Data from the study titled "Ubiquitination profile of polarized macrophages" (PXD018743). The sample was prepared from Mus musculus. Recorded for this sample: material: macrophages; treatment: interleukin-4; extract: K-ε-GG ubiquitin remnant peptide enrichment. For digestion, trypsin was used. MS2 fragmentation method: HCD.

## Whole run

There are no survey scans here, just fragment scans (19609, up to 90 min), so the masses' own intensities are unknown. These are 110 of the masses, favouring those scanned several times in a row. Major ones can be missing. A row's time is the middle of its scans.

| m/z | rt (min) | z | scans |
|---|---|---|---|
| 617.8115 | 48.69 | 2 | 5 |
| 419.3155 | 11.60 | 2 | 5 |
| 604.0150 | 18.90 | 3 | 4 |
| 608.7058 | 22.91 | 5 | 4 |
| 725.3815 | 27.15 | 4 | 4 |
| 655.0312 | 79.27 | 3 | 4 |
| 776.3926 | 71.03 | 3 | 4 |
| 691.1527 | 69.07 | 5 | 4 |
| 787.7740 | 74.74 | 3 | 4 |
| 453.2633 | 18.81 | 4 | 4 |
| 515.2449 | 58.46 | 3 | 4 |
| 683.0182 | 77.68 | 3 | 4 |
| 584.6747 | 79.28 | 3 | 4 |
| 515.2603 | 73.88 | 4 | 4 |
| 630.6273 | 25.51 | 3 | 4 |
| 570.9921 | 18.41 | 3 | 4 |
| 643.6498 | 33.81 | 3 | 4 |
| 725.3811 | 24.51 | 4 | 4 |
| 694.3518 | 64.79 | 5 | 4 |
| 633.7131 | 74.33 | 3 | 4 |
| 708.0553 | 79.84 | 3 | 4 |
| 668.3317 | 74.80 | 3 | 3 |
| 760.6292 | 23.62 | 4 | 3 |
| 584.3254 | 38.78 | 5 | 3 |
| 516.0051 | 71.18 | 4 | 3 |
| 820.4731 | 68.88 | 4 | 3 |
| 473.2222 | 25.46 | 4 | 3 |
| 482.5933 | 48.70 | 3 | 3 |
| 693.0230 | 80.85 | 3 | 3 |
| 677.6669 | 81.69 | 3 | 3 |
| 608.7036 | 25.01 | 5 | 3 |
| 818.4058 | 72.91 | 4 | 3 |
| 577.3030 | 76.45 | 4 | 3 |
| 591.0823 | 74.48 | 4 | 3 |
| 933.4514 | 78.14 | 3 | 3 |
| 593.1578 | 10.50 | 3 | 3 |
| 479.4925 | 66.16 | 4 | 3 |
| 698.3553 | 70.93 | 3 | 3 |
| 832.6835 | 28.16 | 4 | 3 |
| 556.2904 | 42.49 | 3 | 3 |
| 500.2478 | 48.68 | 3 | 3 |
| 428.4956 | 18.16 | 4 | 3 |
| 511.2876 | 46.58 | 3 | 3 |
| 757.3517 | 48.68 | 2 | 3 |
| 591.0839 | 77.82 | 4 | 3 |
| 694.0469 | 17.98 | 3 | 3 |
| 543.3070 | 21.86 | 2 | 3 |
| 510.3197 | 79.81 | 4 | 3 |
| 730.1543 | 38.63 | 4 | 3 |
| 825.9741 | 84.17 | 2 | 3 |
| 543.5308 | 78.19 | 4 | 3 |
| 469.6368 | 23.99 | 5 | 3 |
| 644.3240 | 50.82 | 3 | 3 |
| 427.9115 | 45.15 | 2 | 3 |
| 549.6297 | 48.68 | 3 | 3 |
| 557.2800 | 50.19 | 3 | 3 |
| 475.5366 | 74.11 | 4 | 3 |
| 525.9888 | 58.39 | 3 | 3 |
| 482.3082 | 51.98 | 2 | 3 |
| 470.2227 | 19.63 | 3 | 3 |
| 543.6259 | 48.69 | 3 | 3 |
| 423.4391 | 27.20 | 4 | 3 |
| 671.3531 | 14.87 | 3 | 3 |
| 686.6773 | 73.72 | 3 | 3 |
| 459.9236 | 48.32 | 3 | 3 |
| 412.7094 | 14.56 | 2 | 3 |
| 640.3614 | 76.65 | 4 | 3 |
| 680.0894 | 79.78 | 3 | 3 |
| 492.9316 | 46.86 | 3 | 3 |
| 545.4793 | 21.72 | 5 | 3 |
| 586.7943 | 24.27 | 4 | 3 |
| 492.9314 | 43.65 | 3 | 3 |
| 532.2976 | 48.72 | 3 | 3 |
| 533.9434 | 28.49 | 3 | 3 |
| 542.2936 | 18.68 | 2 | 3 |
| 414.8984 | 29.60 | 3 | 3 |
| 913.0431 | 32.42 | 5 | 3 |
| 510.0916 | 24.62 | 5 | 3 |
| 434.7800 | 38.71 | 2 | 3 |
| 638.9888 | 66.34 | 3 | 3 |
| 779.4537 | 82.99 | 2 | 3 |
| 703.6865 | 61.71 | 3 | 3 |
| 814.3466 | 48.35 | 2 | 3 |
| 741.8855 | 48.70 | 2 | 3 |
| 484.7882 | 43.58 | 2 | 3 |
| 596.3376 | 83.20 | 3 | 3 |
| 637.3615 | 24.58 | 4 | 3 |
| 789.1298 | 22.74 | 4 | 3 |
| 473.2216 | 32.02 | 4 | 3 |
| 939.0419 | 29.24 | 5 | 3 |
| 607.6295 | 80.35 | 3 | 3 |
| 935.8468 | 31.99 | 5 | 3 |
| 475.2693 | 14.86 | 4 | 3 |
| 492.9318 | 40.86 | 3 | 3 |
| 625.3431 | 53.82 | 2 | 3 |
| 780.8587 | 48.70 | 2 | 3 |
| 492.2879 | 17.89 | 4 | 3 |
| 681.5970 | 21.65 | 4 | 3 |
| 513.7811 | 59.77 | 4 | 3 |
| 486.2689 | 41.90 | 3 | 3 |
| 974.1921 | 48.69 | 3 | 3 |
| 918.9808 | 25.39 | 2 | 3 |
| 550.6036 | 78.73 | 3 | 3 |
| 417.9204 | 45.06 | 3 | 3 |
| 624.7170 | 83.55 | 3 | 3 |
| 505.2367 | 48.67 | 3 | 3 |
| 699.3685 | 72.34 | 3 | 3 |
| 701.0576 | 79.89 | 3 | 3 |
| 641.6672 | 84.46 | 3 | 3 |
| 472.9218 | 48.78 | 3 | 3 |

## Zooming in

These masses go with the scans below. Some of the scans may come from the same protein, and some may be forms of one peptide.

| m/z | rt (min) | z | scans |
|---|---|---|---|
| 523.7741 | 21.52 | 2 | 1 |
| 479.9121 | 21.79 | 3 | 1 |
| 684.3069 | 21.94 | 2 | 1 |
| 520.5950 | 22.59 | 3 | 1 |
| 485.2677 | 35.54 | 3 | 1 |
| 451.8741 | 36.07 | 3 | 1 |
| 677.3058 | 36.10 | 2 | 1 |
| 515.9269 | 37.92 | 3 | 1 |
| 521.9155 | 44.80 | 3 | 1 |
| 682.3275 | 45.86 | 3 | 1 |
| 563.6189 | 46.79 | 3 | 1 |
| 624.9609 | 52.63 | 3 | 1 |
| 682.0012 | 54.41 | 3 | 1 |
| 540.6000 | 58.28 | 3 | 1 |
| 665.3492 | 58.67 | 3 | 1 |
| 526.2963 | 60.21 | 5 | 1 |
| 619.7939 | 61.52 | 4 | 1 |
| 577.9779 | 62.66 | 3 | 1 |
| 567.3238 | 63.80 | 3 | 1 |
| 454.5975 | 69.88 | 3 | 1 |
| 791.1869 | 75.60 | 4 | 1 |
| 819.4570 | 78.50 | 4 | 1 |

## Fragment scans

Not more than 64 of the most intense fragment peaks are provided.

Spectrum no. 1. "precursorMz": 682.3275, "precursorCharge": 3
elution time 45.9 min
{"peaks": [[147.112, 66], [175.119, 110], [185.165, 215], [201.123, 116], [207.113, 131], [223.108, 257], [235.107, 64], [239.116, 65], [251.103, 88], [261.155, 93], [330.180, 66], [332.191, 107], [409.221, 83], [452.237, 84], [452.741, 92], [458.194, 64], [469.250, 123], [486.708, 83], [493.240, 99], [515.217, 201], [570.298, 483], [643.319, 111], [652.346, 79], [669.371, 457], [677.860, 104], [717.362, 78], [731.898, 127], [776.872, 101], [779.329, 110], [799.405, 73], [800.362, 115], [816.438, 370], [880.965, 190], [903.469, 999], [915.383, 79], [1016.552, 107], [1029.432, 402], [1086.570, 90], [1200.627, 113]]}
Annotated peaks: y1+ +K = 147.112 | y2+ +N = 261.155 | y3+ +A = 332.191 | y4+ +H = 469.250 | y5+ +T = 570.298 | y6+ +V = 669.371 | y7+ +F = 816.438 | y8+ +S = 903.469 | y8++ = 452.237 | y9+ +L = 1016.552 | y14++ = 776.872 | b2+ +YS = 251.103 | b3+ +K(gg) = 493.240 | b6+ +GSY = 800.362 | b8+ +ND = 1029.432 | b8++ = 515.217 | y6-NH3+ = 652.346 | y7-NH3+ = 799.405 | a2+ = 223.108 | int(LS) = 201.123 | int(SF-CO) = 207.113 | int(SF) = 235.107 | int(VTHA) = 409.221 | y8++ iso1 = 452.741
Best match: YSK(gg)GSYNDLSFVTHANK (0.99)
Protein: Phosphatidylserine decarboxylase proenzyme, mitochondrial (Pisd, Q8BSF4)

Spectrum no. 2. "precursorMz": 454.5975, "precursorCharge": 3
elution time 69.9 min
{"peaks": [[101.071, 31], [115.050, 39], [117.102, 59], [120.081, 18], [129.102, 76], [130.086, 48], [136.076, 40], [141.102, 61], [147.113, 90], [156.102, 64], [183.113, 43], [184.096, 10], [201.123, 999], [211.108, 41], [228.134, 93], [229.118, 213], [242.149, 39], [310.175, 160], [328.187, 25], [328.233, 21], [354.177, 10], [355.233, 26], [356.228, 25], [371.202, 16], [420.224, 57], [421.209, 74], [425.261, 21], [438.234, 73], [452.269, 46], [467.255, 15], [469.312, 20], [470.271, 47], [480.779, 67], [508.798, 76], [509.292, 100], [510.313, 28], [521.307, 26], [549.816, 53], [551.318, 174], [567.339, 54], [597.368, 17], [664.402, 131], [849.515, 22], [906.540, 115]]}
Annotated peaks: y1+ +K = 147.113 | y2+ +Y = 310.175 | y3+ +Q = 438.234 | y4+ +L = 551.318 | y5+ +L = 664.402 | y6+ +K(gg) = 906.540 | y8++ +VQ = 567.339 | b2+ +DI = 229.118 | b3+ +V = 328.187 | y1-H2O+ = 129.102 | y1-NH3+ = 130.086 | y3-H2O+ = 420.224 | y3-NH3+ = 421.209 | y7-NH3++ = 509.292 | b2-H2O+ = 211.108 | a2+ = 201.123 | int(VQ) = 228.134 | int(LQ) = 242.149 | int(K(gg)L-CO) = 328.233 | int(LLQ) = 355.233 | int(K(gg)L) = 356.228 | int(QK(gg)) = 371.202 | int(K(gg)LL) = 469.312 | int(VQK(gg)) = 470.271 | int(QK(gg)LL) = 597.368 | imm(Q) = 101.071 | imm(Y) = 136.076
Best match: DIVQK(gg)LLQYK (0.99)
Protein: Scaffold protein ILK (Ilk, O55222)

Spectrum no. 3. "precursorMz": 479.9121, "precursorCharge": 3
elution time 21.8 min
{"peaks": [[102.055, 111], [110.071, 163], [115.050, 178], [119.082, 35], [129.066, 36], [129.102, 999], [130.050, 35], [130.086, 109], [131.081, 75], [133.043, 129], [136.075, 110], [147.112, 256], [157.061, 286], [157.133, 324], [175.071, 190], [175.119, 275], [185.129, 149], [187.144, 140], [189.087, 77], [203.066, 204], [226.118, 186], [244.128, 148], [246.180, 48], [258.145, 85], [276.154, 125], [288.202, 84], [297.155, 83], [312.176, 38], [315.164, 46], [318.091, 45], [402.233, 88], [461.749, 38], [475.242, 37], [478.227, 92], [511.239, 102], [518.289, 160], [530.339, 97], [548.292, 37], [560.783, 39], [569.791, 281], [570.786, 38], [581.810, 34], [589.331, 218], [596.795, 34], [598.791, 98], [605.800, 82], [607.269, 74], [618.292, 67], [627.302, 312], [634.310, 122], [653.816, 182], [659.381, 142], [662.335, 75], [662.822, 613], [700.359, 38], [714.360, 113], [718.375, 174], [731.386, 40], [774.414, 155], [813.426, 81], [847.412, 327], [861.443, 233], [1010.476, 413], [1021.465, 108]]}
Annotated peaks: y1+ +K = 147.112 | y2+ +E = 276.154 | y3+ +K(gg) = 518.289 | y4+ +A = 589.331 | y5+ +E = 718.375 | y6+ +E = 847.412 | y7+ +Y = 1010.476 | y8++ +K = 569.791 | y9++ +D = 627.302 | y10++ +A = 662.822 | b2+ +LA = 185.129 | y1-H2O+ = 129.102 | y1-NH3+ = 130.086 | y2-H2O+ = 258.145 | y5-H2O+ = 700.359 | y8-H2O++ = 560.783 | y9-H2O++ = 618.292 | y10-H2O++ = 653.816 | a2+ = 157.133 | int(DK) = 244.128 | int(ADK) = 315.164 | int(ADKY) = 478.227 | imm(E) = 102.055 | imm(Y) = 136.075
Best match: LADKYEEAK(gg)EK (0.99)
Protein: Nuclear pore complex protein Nup88 (Nup88, Q8CEC0)

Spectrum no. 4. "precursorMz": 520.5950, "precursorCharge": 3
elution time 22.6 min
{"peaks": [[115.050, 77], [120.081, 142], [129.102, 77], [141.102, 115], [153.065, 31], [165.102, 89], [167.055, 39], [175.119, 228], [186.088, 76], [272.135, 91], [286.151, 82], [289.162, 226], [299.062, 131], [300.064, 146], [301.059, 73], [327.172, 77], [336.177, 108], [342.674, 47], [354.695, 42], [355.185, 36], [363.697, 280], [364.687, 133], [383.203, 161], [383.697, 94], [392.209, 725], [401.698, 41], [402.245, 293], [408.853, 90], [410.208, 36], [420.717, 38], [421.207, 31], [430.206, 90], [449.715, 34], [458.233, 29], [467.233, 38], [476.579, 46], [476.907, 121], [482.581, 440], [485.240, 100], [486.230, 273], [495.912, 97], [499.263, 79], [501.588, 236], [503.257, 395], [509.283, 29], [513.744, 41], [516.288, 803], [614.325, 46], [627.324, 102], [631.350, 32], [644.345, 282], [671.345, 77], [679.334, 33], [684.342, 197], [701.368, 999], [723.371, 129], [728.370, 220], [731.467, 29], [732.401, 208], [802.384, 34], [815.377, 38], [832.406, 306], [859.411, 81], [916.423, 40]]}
Annotated peaks: y1+ +R = 175.119 | y2+ +N = 289.162 | y3+ +L = 402.245 | y4+ +N = 516.288 | y5+ +Q = 644.345 | y6+ +G = 701.368 | y7+ +M = 832.406 | b2+ +ER = 286.151 | b4+ +AE = 486.230 | b5+ +K(gg) = 728.370 | b5++ = 364.687 | b6+ +M = 859.411 | b6++ = 430.206 | b7+ +G = 916.423 | y2-NH3+ = 272.135 | y4-NH3+ = 499.263 | y5-NH3+ = 627.324 | y6-NH3+ = 684.342 | y6-NH3++ = 342.674 | y7-NH3+ = 815.377 | b6-H2O++ = 421.207 | b7-H2O++ = 449.715 | b8-H2O++ = 513.744 | a4+ = 458.233 | int(GQ) = 186.088
Best match: ERAEK(gg)MGQNLNR (0.99)
Protein: Scaffold protein ILK (Ilk, O55222)

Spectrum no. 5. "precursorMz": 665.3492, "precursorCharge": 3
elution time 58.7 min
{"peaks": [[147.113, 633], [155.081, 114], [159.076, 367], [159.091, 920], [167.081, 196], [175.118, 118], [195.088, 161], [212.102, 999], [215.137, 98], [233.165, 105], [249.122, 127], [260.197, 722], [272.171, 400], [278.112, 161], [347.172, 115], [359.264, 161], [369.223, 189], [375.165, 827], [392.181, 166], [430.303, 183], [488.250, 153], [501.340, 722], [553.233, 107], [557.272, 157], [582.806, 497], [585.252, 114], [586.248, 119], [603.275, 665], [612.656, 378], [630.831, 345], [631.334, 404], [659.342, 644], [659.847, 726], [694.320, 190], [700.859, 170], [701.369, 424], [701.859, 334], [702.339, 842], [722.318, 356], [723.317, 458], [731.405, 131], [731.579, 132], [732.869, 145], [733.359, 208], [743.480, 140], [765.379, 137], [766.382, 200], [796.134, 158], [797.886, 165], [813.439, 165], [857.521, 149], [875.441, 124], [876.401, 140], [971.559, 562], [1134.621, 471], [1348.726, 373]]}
Annotated peaks: nothing assigned
Best match: none found

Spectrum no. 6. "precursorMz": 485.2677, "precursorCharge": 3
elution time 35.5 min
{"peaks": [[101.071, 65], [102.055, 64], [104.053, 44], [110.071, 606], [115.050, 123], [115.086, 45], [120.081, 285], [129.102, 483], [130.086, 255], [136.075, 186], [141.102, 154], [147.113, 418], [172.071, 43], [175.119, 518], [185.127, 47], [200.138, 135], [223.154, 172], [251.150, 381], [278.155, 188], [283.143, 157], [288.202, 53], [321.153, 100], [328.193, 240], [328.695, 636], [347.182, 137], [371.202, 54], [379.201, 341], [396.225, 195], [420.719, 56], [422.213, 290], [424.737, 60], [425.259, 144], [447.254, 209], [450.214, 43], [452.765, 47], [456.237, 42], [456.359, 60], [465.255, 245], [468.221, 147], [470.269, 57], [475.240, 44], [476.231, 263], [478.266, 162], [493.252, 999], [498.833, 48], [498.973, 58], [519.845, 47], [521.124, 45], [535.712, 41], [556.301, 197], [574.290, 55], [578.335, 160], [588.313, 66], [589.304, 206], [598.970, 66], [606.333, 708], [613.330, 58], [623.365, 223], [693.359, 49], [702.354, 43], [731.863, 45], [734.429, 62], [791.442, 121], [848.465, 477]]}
Annotated peaks: y1+ +K = 147.113 | y2+ +M = 278.155 | y3+ +T = 379.201 | y4+ +V = 478.266 | b2+ +HL = 251.150 | b4+ +GN = 422.213 | b5+ +A = 493.252 | b6+ +I = 606.333 | b7+ +K(gg) = 848.465 | b7++ = 424.737 | y1-H2O+ = 129.102 | y1-NH3+ = 130.086 | y5-H2O+ = 588.313 | b5-H2O+ = 475.240 | b5-NH3+ = 476.231 | b6-NH3+ = 589.304 | a2+ = 223.154 | a5+ = 465.255 | a6+ = 578.335 | int(GN) = 172.071 | int(AI) = 185.127 | int(K(gg)Q) = 371.202 | int(K(gg)QV) = 470.269 | imm(Q) = 101.071 | imm(M) = 104.053 | imm(H) = 110.071
Best match: HLGNAIK(gg)QVTMK (0.99)
Protein: Nuclear pore complex protein Nup88 (Nup88, Q8CEC0)

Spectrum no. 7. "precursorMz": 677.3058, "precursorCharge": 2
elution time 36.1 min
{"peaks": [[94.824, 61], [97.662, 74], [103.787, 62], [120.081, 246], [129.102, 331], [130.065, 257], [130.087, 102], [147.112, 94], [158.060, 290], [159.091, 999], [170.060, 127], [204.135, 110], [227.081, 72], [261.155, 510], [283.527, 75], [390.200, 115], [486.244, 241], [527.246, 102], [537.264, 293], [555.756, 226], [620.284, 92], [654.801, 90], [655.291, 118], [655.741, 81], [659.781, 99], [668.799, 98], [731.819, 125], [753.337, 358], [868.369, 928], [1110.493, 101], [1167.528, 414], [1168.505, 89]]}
Annotated peaks: y1+ +K = 147.112 | y2+ +G = 204.135 | y3+ +G = 261.155 | y4+ +E = 390.200 | y5+ +F = 537.264 | y7+ +SE = 753.337 | y8+ +D = 868.369 | y9+ +K(gg) = 1110.493 | y9++ = 555.756 | y10+ +G = 1167.528 | b3+ +WGK(gg) = 486.244 | y1-H2O+ = 129.102 | y1-NH3+ = 130.087 | parent-NH3++ = 668.799 | imm(F) = 120.081 | imm(W) = 159.091
Best match: WGK(gg)DSEFEGGK (0.99)
Protein: Nuclear pore complex protein Nup88 (Nup88, Q8CEC0)

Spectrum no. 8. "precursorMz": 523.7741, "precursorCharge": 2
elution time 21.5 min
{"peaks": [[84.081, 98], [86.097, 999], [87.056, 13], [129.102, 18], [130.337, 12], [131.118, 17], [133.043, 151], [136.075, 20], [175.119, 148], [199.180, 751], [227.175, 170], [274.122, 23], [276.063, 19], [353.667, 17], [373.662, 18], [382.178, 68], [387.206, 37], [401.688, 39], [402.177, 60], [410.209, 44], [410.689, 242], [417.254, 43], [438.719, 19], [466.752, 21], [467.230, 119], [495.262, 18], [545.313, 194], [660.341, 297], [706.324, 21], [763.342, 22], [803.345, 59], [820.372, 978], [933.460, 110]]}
Annotated peaks: y1+ +R = 175.119 | y2+ +K(gg) = 417.254 | y3+ +Q = 545.313 | y4+ +D = 660.341 | y5+ +C(cam) = 820.372 | y5++ = 410.689 | y6+ +L = 933.460 | y6++ = 467.230 | b2+ +LL = 227.175 | b3+ +C(cam) = 387.206 | y5-NH3+ = 803.345 | y5-H2O++ = 401.688 | y5-NH3++ = 402.177 | a2+ = 199.180 | int(LC(cam)) = 274.122 | int(C(cam)D) = 276.063 | imm(L/I) = 86.097 | imm(C(cam)) = 133.043
Best match: LLC(cam)DQK(gg)R (0.99)
Protein: Nuclear pore complex protein Nup88 (Nup88, Q8CEC0)

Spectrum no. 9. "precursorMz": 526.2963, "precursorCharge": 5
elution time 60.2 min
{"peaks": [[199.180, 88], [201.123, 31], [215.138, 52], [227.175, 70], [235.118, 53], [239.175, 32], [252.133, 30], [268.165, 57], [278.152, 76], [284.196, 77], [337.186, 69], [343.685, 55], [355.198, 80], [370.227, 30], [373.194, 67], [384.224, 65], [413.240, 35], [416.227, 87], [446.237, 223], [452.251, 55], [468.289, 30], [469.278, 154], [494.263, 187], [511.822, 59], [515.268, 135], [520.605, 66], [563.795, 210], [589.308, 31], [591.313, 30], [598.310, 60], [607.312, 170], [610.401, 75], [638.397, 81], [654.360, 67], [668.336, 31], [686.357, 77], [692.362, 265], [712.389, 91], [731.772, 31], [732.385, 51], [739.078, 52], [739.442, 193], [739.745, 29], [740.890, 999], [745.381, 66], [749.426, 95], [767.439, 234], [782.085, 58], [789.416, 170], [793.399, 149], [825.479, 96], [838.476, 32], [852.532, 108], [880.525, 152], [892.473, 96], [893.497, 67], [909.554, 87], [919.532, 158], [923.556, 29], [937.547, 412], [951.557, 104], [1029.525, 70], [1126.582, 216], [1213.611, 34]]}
Annotated peaks: y2+ +MK = 278.152 | y5+ +C(cam)K(gg)L = 793.399 | y6+ +V = 892.473 | y7+ +H = 1029.525 | y7++ = 515.268 | y8+ +P = 1126.582 | y8++ = 563.795 | y9+ +S = 1213.611 | y9++ = 607.312 | y11++ +GI = 692.362 | y12++ +P = 740.890 | y12+++ = 494.263 | y13++ +P = 789.416 | y19+++ = 739.078 | y20+++ +E = 782.085 | b3+ +VAL = 284.196 | b4+ +E = 413.240 | b7+ +GLR = 739.442 | b7++ = 370.227 | b9+ +PT = 937.547 | b9++ = 469.278 | y9-H2O++ = 598.310 | y12-NH3++ = 732.385 | b5-H2O+ = 452.251 | b9-H2O+ = 919.532 | a9+ = 909.554 | int(IS) = 201.123 | int(TI) = 215.138 | int(PH) = 235.118 | int(PPG) = 252.133 | int(PGI) = 268.165 | int(PGIS) = 355.198 | int(LRPT) = 468.289 | int(PGISPH) = 589.308
Best match: VALEGLRPTIPPGISPHVC(cam)K(gg)LMK (0.95)
Protein: Scaffold protein ILK (Ilk, O55222)

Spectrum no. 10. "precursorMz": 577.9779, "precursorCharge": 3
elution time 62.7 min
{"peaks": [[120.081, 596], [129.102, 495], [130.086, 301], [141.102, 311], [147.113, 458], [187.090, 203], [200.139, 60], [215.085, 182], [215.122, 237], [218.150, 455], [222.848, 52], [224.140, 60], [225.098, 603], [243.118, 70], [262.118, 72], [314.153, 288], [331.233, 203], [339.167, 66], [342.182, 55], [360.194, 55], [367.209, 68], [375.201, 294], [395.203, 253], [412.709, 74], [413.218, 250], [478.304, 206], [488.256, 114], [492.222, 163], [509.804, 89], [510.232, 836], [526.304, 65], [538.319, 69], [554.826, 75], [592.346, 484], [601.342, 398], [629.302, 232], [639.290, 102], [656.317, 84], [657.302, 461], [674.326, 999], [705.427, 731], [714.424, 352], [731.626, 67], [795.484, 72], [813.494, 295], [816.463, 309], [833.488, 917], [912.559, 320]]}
Annotated peaks: y1+ +K = 147.113 | y2+ +A = 218.150 | y3+ +L = 331.233 | y4+ +F = 478.304 | y5+ +N = 592.346 | y6+ +L = 705.427 | y7+ +Q = 833.488 | y8++ +K(gg) = 538.319 | b2+ +HS = 225.098 | b4+ +GI = 395.203 | b5+ +D = 510.232 | b6+ +F = 657.302 | y1-H2O+ = 129.102 | y1-NH3+ = 130.086 | y2-H2O+ = 200.139 | y7-NH3+ = 816.463 | b5-H2O+ = 492.222 | b6-H2O+ = 639.290 | a4+ = 367.209 | a6+ = 629.302 | int(NF) = 262.118 | int(LNF) = 375.201 | imm(F) = 120.081
Best match: HSGIDFK(gg)QLNFLAK (0.99)
Protein: Scaffold protein ILK (Ilk, O55222)

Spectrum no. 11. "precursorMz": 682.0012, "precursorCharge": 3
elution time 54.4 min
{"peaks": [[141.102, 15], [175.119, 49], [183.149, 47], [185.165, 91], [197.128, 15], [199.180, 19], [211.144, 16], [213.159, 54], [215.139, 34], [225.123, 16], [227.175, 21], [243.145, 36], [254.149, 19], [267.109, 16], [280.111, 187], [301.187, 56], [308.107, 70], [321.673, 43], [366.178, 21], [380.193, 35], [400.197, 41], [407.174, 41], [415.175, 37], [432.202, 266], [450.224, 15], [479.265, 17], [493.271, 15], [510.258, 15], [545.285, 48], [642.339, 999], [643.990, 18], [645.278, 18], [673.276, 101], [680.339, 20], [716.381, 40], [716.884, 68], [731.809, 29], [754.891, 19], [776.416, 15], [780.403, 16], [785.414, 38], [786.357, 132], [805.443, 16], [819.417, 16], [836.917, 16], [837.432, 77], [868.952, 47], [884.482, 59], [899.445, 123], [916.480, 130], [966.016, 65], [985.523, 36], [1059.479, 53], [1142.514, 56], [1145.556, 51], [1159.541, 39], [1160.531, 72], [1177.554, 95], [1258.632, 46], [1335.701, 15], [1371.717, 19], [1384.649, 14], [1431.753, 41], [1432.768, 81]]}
Annotated peaks: y1+ +R = 175.119 | y3+ +PC(cam) = 432.202 | y4+ +L = 545.285 | y5+ +P = 642.339 | y5++ = 321.673 | y6+ +K(gg) = 884.482 | y7+ +T = 985.523 | y7++ = 493.271 | y8+ +C(cam) = 1145.556 | y9+ +L = 1258.632 | y10+ +I = 1371.717 | y11++ +H = 754.891 | y12++ +E = 819.417 | y13++ +V = 868.952 | b2+ +C(cam)F = 308.107 | b3+ +V = 407.174 | b5+ +EH = 673.276 | b6+ +I = 786.357 | b7+ +L = 899.445 | b7++ = 450.224 | b8+ +C(cam) = 1059.479 | b9+ +T = 1160.531 | y3-NH3+ = 415.175 | b9-H2O+ = 1142.514 | b10-H2O+ = 1384.649 | a2+ = 280.111 | a5+ = 645.278 | int(PL-CO) = 183.149 | int(IL-CO) = 199.180 | int(PL) = 211.144 | int(IL) = 227.175 | int(EH) = 267.109 | int(VEH) = 366.178 | int(EHI) = 380.193 | int(VEHI) = 479.265
Best match: C(cam)FVEHILC(cam)TK(gg)PLPC(cam)R (0.99)
Protein: Nuclear pore complex protein Nup88 (Nup88, Q8CEC0)

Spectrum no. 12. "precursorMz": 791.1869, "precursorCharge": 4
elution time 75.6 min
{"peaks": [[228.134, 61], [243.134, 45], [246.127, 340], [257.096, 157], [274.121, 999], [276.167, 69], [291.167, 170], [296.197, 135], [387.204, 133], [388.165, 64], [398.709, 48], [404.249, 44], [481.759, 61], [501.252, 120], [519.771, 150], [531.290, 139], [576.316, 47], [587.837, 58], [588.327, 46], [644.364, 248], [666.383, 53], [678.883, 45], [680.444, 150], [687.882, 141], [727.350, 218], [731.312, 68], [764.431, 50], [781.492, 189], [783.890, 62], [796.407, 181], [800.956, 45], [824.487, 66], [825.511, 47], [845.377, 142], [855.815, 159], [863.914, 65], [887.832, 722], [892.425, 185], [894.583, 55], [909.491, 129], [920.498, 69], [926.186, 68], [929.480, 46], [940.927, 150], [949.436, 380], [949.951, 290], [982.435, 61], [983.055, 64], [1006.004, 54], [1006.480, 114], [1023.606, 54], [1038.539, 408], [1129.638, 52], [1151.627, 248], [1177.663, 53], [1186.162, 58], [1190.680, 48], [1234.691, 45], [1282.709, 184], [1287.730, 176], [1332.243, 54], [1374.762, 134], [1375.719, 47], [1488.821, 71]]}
Annotated peaks: y3+ +GSK = 291.167 | y4+ +I = 404.249 | y8+ = 824.487 | y11+ +TQH = 1190.680 | y12+ +P = 1287.730 | y12++ = 644.364 | y13+ +S = 1374.762 | y13++ = 687.882 | y15++ +LL = 800.956 | y18++ +HQV = 983.055 | y21++ +FEI = 1177.663 | y23++ +PL = 1282.709 | y24+++ +P = 887.832 | b2+ +LC(cam) = 274.121 | b3+ +I = 387.204 | b4+ +N = 501.252 | y13-H2O++ = 678.883 | a2+ = 246.127 | int(IN) = 228.134 | int(EI) = 243.134 | int(C(cam)IN) = 388.165
Best match: LC(cam)INPPLFEIHQVLLSPTQHHVALIGSK (0.90)
Protein: Nuclear pore complex protein Nup88 (Nup88, Q8CEC0)

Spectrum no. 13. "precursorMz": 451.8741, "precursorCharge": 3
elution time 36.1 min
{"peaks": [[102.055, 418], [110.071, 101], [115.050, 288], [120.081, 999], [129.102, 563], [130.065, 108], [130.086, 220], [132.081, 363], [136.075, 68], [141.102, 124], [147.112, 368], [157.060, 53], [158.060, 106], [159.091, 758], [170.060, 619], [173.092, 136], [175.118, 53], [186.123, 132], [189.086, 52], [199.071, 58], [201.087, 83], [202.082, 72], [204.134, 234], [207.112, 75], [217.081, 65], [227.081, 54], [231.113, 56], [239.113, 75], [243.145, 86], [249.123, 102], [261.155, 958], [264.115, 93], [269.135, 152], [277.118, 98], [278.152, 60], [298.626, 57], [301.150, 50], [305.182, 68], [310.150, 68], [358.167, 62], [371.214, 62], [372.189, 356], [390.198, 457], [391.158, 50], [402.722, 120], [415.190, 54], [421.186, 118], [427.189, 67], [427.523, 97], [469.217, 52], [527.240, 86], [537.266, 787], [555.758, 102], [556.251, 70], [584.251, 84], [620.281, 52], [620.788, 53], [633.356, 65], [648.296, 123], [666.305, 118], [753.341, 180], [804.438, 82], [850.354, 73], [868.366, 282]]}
Same neutral mass as scan 7, in a different charge state and at about the same time. The peaks in common include that scan's y1+, y2+, y3+, y4+, y5+, y7+, y8+ and y9++.
Annotated peaks: y1+ +K = 147.112 | y2+ +G = 204.134 | y3+ +G = 261.155 | y4+ +E = 390.198 | y5+ +F = 537.266 | y5++ = 269.135 | y6+ +E = 666.305 | y7+ +S = 753.341 | y8+ +D = 868.366 | y9++ +K(gg) = 555.758 | y1-H2O+ = 129.102 | y1-NH3+ = 130.086 | y2-H2O+ = 186.123 | y3-H2O+ = 243.145 | y4-H2O+ = 372.189 | y6-H2O+ = 648.296 | y8-H2O+ = 850.354 | b3-NH3+ = 469.217 | b4-NH3+ = 584.251 | int(GG) = 115.050 | int(SE-CO) = 189.086 | int(SE-H2O) = 199.071 | int(SE) = 217.081 | int(EF-CO) = 249.123 | int(EF) = 277.118 | int(FEGG) = 391.158 | int(GK(gg)D) = 415.190 | imm(E) = 102.055 | imm(F) = 120.081 | imm(W) = 159.091
Best match: WGK(gg)DSEFEGGK (0.99)
Protein: Nuclear pore complex protein Nup88 (Nup88, Q8CEC0)

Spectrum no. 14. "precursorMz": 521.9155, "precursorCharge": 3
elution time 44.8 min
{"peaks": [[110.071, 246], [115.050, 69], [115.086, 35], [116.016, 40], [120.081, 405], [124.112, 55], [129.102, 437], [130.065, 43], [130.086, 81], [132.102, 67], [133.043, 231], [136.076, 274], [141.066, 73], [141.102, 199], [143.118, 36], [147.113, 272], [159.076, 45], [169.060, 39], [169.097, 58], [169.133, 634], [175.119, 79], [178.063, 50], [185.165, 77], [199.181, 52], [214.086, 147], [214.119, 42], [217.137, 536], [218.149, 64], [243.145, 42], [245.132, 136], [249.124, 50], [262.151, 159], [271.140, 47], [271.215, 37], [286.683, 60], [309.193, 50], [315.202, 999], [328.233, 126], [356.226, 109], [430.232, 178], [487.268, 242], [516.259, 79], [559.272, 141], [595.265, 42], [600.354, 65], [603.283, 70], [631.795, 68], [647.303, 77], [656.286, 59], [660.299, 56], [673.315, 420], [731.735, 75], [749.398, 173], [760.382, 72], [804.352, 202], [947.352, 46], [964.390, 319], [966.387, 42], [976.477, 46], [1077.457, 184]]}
Annotated peaks: y1+ +K = 147.113 | y2+ +A = 218.149 | y3+ +P = 315.202 | y4+ +D = 430.232 | y5+ +E = 559.272 | y6+ +N = 673.315 | y7+ +M = 804.352 | y8+ +C(cam) = 964.390 | y9+ +I = 1077.457 | y10++ +K(gg) = 660.299 | b2+ +LM = 245.132 | b3+ +K(gg) = 487.268 | b4+ +I = 600.354 | b5+ +C(cam) = 760.382 | y1-H2O+ = 129.102 | y1-NH3+ = 130.086 | y6-NH3+ = 656.286 | y8-NH3+ = 947.352 | a2+ = 217.137 | int(PA-CO) = 141.102 | int(PA) = 169.097 | int(K(gg)I-CO) = 328.233 | int(K(gg)I) = 356.226 | int(K(gg)IC(cam)) = 516.259 | int(MK(gg)IC(cam)) = 647.303 | imm(C(cam)) = 133.043
Best match: LMK(gg)IC(cam)MNEDPAK (0.99)
Protein: Scaffold protein ILK (Ilk, O55222)

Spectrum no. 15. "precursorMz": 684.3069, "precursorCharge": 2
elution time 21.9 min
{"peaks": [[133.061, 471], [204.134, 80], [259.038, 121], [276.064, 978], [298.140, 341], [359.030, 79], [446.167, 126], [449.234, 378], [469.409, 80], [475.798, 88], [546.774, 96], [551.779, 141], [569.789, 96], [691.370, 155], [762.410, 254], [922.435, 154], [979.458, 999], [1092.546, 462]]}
Annotated peaks: y2+ +GK = 204.134 | y5+ +TGS = 449.234 | y6+ +K(gg) = 691.370 | y7+ +A = 762.410 | y8+ +C(cam) = 922.435 | y9+ +G = 979.458 | y10+ +L = 1092.546 | y10++ = 546.774 | b2+ +DC(cam) = 276.064 | b4+ +LG = 446.167
Best match: DC(cam)LGC(cam)AK(gg)TGSGK (0.99)
Protein: Probable ATP-dependent RNA helicase DDX49 (Ddx49, Q4FZF3)

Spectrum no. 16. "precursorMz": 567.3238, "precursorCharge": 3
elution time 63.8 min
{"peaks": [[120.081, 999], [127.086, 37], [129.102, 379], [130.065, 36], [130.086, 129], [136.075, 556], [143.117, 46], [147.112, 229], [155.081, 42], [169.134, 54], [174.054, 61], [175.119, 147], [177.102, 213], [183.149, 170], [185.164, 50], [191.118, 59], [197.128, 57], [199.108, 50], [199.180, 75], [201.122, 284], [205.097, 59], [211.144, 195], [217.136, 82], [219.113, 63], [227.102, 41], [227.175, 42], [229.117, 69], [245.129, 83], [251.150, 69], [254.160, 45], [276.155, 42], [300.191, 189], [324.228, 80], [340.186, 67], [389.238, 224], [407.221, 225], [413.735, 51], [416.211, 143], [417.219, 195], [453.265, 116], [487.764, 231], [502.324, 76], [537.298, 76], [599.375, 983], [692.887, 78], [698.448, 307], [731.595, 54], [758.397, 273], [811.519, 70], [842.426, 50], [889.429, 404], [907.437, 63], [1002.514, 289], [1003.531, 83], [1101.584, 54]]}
Annotated peaks: y1+ +K = 147.112 | y2+ +E = 276.155 | y3+ +L = 389.238 | y4+ +I = 502.324 | y5+ +P = 599.375 | y5++ = 300.191 | y6+ +V = 698.448 | y7+ +I = 811.519 | b2+ +RP = 254.160 | b5+ +K(gg)FD = 758.397 | b6+ +M = 889.429 | b7+ +I = 1002.514 | b8+ +V = 1101.584 | y1-H2O+ = 129.102 | y1-NH3+ = 130.086 | int(VP-CO) = 169.134 | int(PI-CO) = 183.149 | int(VP) = 197.128 | int(IL-CO) = 199.180 | int(PI) = 211.144 | int(IL) = 227.175 | int(PIL) = 324.228 | imm(F) = 120.081
Best match: RPK(gg)FDMIVPILEK (0.99)
Protein: Scaffold protein ILK (Ilk, O55222)

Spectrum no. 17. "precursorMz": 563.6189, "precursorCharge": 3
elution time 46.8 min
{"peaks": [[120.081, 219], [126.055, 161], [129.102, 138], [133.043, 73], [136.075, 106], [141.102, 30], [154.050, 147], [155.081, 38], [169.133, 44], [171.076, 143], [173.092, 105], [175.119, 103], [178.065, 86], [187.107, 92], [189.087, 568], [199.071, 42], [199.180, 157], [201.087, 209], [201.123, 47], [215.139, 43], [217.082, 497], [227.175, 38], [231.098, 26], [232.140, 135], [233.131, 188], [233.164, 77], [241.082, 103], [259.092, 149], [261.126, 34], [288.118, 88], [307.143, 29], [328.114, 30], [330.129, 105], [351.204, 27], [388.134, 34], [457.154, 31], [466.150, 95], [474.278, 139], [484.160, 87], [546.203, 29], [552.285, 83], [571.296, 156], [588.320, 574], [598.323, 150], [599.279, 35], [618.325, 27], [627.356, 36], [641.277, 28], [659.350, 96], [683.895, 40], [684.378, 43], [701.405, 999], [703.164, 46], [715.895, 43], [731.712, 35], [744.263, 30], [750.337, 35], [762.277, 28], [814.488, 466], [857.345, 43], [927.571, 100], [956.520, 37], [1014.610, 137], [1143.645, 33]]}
Annotated peaks: y1+ +R = 175.119 | y2+ +G = 232.140 | y3+ +K(gg) = 474.278 | y4+ +N = 588.320 | y5+ +L = 701.405 | y5++ = 351.204 | y6+ +I = 814.488 | y7+ +L = 927.571 | y8+ +S = 1014.610 | y9+ +E = 1143.645 | b2+ +SE = 217.082 | b3+ +A = 288.118 | b5+ +EE = 546.203 | b7+ +ES = 762.277 | y4-NH3+ = 571.296 | y5-NH3+ = 684.378 | b2-H2O+ = 199.071 | b7-H2O+ = 744.263 | b8-H2O+ = 857.345 | a2+ = 189.087 | int(EA-CO) = 173.092 | int(LI-CO) = 199.180 | int(EA) = 201.087 | int(SL) = 201.123 | int(LI) = 227.175 | int(EE-CO) = 231.098 | int(EE-H2O) = 241.082 | int(EE) = 259.092 | int(EAE) = 330.129 | int(EEE) = 388.134
Best match: SEAEEESLILNK(gg)GR (0.99)
Protein: Nuclear pore complex protein Nup88 (Nup88, Q8CEC0)

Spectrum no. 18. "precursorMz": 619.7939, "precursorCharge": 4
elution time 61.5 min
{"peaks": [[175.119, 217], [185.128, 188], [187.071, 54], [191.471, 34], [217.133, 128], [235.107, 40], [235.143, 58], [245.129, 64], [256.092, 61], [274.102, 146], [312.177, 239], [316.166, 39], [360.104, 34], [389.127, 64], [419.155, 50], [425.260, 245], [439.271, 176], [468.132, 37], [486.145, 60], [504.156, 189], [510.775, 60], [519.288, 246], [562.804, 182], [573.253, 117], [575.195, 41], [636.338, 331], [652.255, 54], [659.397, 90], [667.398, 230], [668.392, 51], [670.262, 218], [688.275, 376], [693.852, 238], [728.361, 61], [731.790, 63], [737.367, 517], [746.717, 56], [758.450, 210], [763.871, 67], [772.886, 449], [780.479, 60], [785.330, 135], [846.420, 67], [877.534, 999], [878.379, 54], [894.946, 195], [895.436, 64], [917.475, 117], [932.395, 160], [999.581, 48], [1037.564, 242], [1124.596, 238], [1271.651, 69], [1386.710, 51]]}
Annotated peaks: y1+ +R = 175.119 | y2+ +H = 312.177 | y3+ +L = 425.260 | y4+ +K(gg) = 667.398 | y5+ +I = 780.479 | y6+ +P = 877.534 | y6++ = 439.271 | y7+ +C(cam) = 1037.564 | y7++ = 519.288 | y8+ +S = 1124.596 | y8++ = 562.804 | y9+ +F = 1271.651 | y9++ = 636.338 | y10+ +D = 1386.710 | y10++ = 693.852 | y11++ +S = 737.367 | y12++ +A = 772.886 | y13++ +F = 846.420 | y14++ +P = 894.946 | b2+ +LA = 185.128 | b6+ = 573.253 | b7+ +D = 688.275 | b8+ +P = 785.330 | b9+ +F = 932.395 | y7-NH3++ = 510.775 | y11-H2O++ = 728.361 | y12-H2O++ = 763.871 | b7-H2O+ = 670.262 | int(GE) = 187.071 | int(PF-CO) = 217.133 | int(FS) = 235.107 | int(PF) = 245.129 | int(SGE-H2O) = 256.092 | int(SGE) = 274.102 | int(PFA) = 316.166 | int(EDD) = 360.104 | int(SGED) = 389.127
Best match: LASGEDDPFASDFSC(cam)PIK(gg)LHR (0.99)
Protein: Nuclear pore complex protein Nup88 (Nup88, Q8CEC0)

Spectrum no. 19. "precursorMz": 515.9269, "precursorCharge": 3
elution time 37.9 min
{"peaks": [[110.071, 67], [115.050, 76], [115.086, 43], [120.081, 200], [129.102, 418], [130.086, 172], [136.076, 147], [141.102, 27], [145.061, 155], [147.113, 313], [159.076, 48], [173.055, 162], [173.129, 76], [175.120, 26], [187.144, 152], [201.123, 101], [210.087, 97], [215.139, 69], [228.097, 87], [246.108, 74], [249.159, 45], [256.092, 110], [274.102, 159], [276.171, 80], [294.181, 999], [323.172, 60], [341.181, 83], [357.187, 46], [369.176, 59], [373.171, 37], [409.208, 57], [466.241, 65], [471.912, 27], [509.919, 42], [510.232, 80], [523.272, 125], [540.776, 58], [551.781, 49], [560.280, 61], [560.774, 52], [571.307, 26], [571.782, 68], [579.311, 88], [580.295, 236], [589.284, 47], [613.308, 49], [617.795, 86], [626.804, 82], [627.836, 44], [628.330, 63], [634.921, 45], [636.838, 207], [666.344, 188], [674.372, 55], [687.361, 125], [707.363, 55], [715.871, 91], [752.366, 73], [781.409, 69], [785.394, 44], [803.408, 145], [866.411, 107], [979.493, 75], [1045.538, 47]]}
Annotated peaks: y1+ +K = 147.113 | y2+ +F = 294.181 | y3+ +D = 409.208 | y5+ +GI = 579.311 | y6+ +S = 666.344 | y7+ +H = 803.408 | y8+ +K(gg) = 1045.538 | y8++ = 523.272 | y9++ +N = 580.295 | y10++ +L = 636.838 | y11++ +T = 687.361 | y12++ +G = 715.871 | b2+ +N(deam)G = 173.055 | b3+ +T = 274.102 | b11++ = 626.804 | y1-H2O+ = 129.102 | y1-NH3+ = 130.086 | y2-H2O+ = 276.171 | y7-H2O+ = 785.394 | y9-NH3++ = 571.782 | y10-H2O++ = 627.836 | y10-NH3++ = 628.330 | y12-NH3++ = 707.363 | b3-H2O+ = 256.092 | b4-H2O+ = 369.176 | b10-H2O++ = 560.280 | b10-NH3++ = 560.774 | b11-H2O++ = 617.795 | a2+ = 145.061 | a3+ = 246.108 | parent-H2O+++ = 509.919 | int(GT) = 159.076 | int(TL-CO) = 187.144 | int(TL) = 215.139 | int(NK(gg)) = 357.187 | int(SGID) = 373.171 | imm(H) = 110.071 | imm(F) = 120.081
Best match: N(deam)GTLNK(gg)HSGIDFK (0.90)
Protein: Scaffold protein ILK (Ilk, O55222)

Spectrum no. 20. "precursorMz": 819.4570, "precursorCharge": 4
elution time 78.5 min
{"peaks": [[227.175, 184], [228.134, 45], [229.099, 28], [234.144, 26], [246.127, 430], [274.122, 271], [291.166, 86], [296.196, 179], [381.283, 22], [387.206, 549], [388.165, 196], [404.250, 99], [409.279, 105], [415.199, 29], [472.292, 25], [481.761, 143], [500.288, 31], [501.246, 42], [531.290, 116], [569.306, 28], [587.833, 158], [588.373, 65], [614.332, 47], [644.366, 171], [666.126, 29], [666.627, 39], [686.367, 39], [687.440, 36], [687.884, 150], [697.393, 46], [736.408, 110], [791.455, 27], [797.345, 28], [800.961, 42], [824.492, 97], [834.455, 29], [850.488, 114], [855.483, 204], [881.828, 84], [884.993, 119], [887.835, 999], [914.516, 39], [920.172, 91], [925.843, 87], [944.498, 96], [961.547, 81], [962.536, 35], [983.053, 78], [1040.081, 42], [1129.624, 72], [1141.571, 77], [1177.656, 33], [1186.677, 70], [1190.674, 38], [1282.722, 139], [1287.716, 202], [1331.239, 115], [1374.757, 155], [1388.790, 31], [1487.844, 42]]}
Compared with scan 12, this peptide measures about 113.08 Da heavier. Recurring here: that scan's y12++, y13+, y13++, y15++, y18++, y21++, y23++ and y24+++. Moved by the same mass: scan 12's b2+ to 387.206 (b3+ here), b3+ to 500.288 (b4+ here), b4+ to 614.332 (b5+ here).
Annotated peaks: y2+ +SK = 234.144 | y3+ +G = 291.166 | y4+ +I = 404.250 | y6+ +AL = 588.373 | y7+ +V = 687.440 | y8+ +H = 824.492 | y9+ +H = 961.547 | y11+ +TQ = 1190.674 | y12+ +P = 1287.716 | y12++ = 644.366 | y13+ +S = 1374.757 | y13++ = 687.884 | y14+ +L = 1487.844 | y15++ +L = 800.961 | y16++ +V = 850.488 | y17++ +Q = 914.516 | y18++ +H = 983.053 | y20+++ +EI = 736.408 | y21++ +F = 1177.656 | y23++ +PL = 1282.722 | y23+++ = 855.483 | y24++ +P = 1331.239 | y24+++ = 887.835 | y25+++ +N = 925.843 | b2+ +LL = 227.175 | b3+ +C(cam) = 387.206 | b4+ +I = 500.288 | b5+ +N = 614.332 | b24+++ = 920.172 | a4+ = 472.292 | int(IN) = 228.134 | int(LC(cam)-CO) = 246.127 | int(LC(cam)) = 274.122 | int(C(cam)IN) = 388.165 | int(LC(cam)IN) = 501.246 | int(PPLFEI) = 697.393
Best match: LLC(cam)INPPLFEIHQVLLSPTQHHVALIGSK (0.99)
Protein: Nuclear pore complex protein Nup88 (Nup88, Q8CEC0)

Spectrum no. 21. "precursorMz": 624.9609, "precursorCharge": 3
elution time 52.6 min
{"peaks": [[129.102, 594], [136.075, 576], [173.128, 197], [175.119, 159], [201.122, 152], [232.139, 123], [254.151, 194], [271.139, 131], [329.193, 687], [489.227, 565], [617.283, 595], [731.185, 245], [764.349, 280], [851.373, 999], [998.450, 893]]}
Annotated peaks: y1+ +R = 175.119 | y2+ +G = 232.139 | y3+ +P = 329.193 | y4+ +C(cam) = 489.227 | y5+ +Q = 617.283 | y6+ +F = 764.349 | y7+ +S = 851.373 | y8+ +F = 998.450 | b2+ +IS = 201.122 | a2+ = 173.128
Best match: ISM(ox)ADVK(gg)FSFQC(cam)PGR (0.99)
Protein: Scaffold protein ILK (Ilk, O55222)

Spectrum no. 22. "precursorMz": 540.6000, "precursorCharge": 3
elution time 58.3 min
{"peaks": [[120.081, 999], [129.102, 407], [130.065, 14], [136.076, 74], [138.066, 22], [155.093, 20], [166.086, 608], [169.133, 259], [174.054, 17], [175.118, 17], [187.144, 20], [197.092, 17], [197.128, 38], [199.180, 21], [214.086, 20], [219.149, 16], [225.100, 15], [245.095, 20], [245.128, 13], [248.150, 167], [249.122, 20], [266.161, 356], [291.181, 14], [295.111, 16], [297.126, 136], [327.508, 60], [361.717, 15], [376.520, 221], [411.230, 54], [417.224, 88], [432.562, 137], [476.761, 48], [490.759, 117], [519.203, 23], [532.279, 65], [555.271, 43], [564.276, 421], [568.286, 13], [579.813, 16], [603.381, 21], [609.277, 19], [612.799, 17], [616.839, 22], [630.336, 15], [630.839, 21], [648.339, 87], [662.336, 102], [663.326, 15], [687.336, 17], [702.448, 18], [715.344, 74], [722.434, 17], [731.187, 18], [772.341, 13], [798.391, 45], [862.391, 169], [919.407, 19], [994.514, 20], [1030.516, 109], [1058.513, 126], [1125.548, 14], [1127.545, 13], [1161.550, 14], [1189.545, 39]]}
Annotated peaks: nothing assigned
Best match: unknown

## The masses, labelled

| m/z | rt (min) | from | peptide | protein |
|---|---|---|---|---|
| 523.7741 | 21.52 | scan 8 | LLC(cam)DQK(gg)R | Nup88 |
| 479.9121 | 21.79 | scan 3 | LADKYEEAK(gg)EK | Nup88 |
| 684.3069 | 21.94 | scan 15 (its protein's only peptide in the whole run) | DC(cam)LGC(cam)AK(gg)TGSGK | Ddx49 (rests on one peptide) |
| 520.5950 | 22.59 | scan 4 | ERAEK(gg)MGQNLNR | Ilk |
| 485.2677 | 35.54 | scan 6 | HLGNAIK(gg)QVTMK | Nup88 |
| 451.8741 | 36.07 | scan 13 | WGK(gg)DSEFEGGK | Nup88 |
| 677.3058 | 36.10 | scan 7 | WGK(gg)DSEFEGGK | Nup88 |
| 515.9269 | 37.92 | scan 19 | N(deam)GTLNK(gg)HSGIDFK | Ilk |
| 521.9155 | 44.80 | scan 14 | LMK(gg)IC(cam)MNEDPAK | Ilk |
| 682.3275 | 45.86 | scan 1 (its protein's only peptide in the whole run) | YSK(gg)GSYNDLSFVTHANK | Pisd (rests on one peptide) |
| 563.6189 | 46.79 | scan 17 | SEAEEESLILNK(gg)GR | Nup88 |
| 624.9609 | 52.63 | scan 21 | ISM(ox)ADVK(gg)FSFQC(cam)PGR | Ilk |
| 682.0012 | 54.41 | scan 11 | C(cam)FVEHILC(cam)TK(gg)PLPC(cam)R | Nup88 |
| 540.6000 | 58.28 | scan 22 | unknown | - |
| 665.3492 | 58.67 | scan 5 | unknown | - |
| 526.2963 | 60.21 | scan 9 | VALEGLRPTIPPGISPHVC(cam)K(gg)LMK | Ilk |
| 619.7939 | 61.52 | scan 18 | LASGEDDPFASDFSC(cam)PIK(gg)LHR | Nup88 |
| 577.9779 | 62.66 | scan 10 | HSGIDFK(gg)QLNFLAK | Ilk |
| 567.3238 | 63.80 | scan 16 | RPK(gg)FDMIVPILEK | Ilk |
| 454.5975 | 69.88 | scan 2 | DIVQK(gg)LLQYK | Ilk |
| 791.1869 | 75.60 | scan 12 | LC(cam)INPPLFEIHQVLLSPTQHHVALIGSK | Nup88 |
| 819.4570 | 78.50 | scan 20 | LLC(cam)INPPLFEIHQVLLSPTQHHVALIGSK | Nup88 |

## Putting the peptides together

- Scans 2, 4, 9, 10, 14, 16, 19 and 21: 8 peptides of Scaffold protein ILK (Ilk, O55222). These scans cover residues 81-90, 150-161, 179-198, 335-349 and 404-448 of its 452 residues.
- Scans 3, 6, 7, 8, 11, 12, 13, 17, 18 and 20: 9 peptides of Nuclear pore complex protein Nup88 (Nup88, Q8CEC0). These scans cover residues 103-131, 142-152, 217-230, 378-398, 448-462, 599-605, 634-644 and 686-697 of its 753 residues.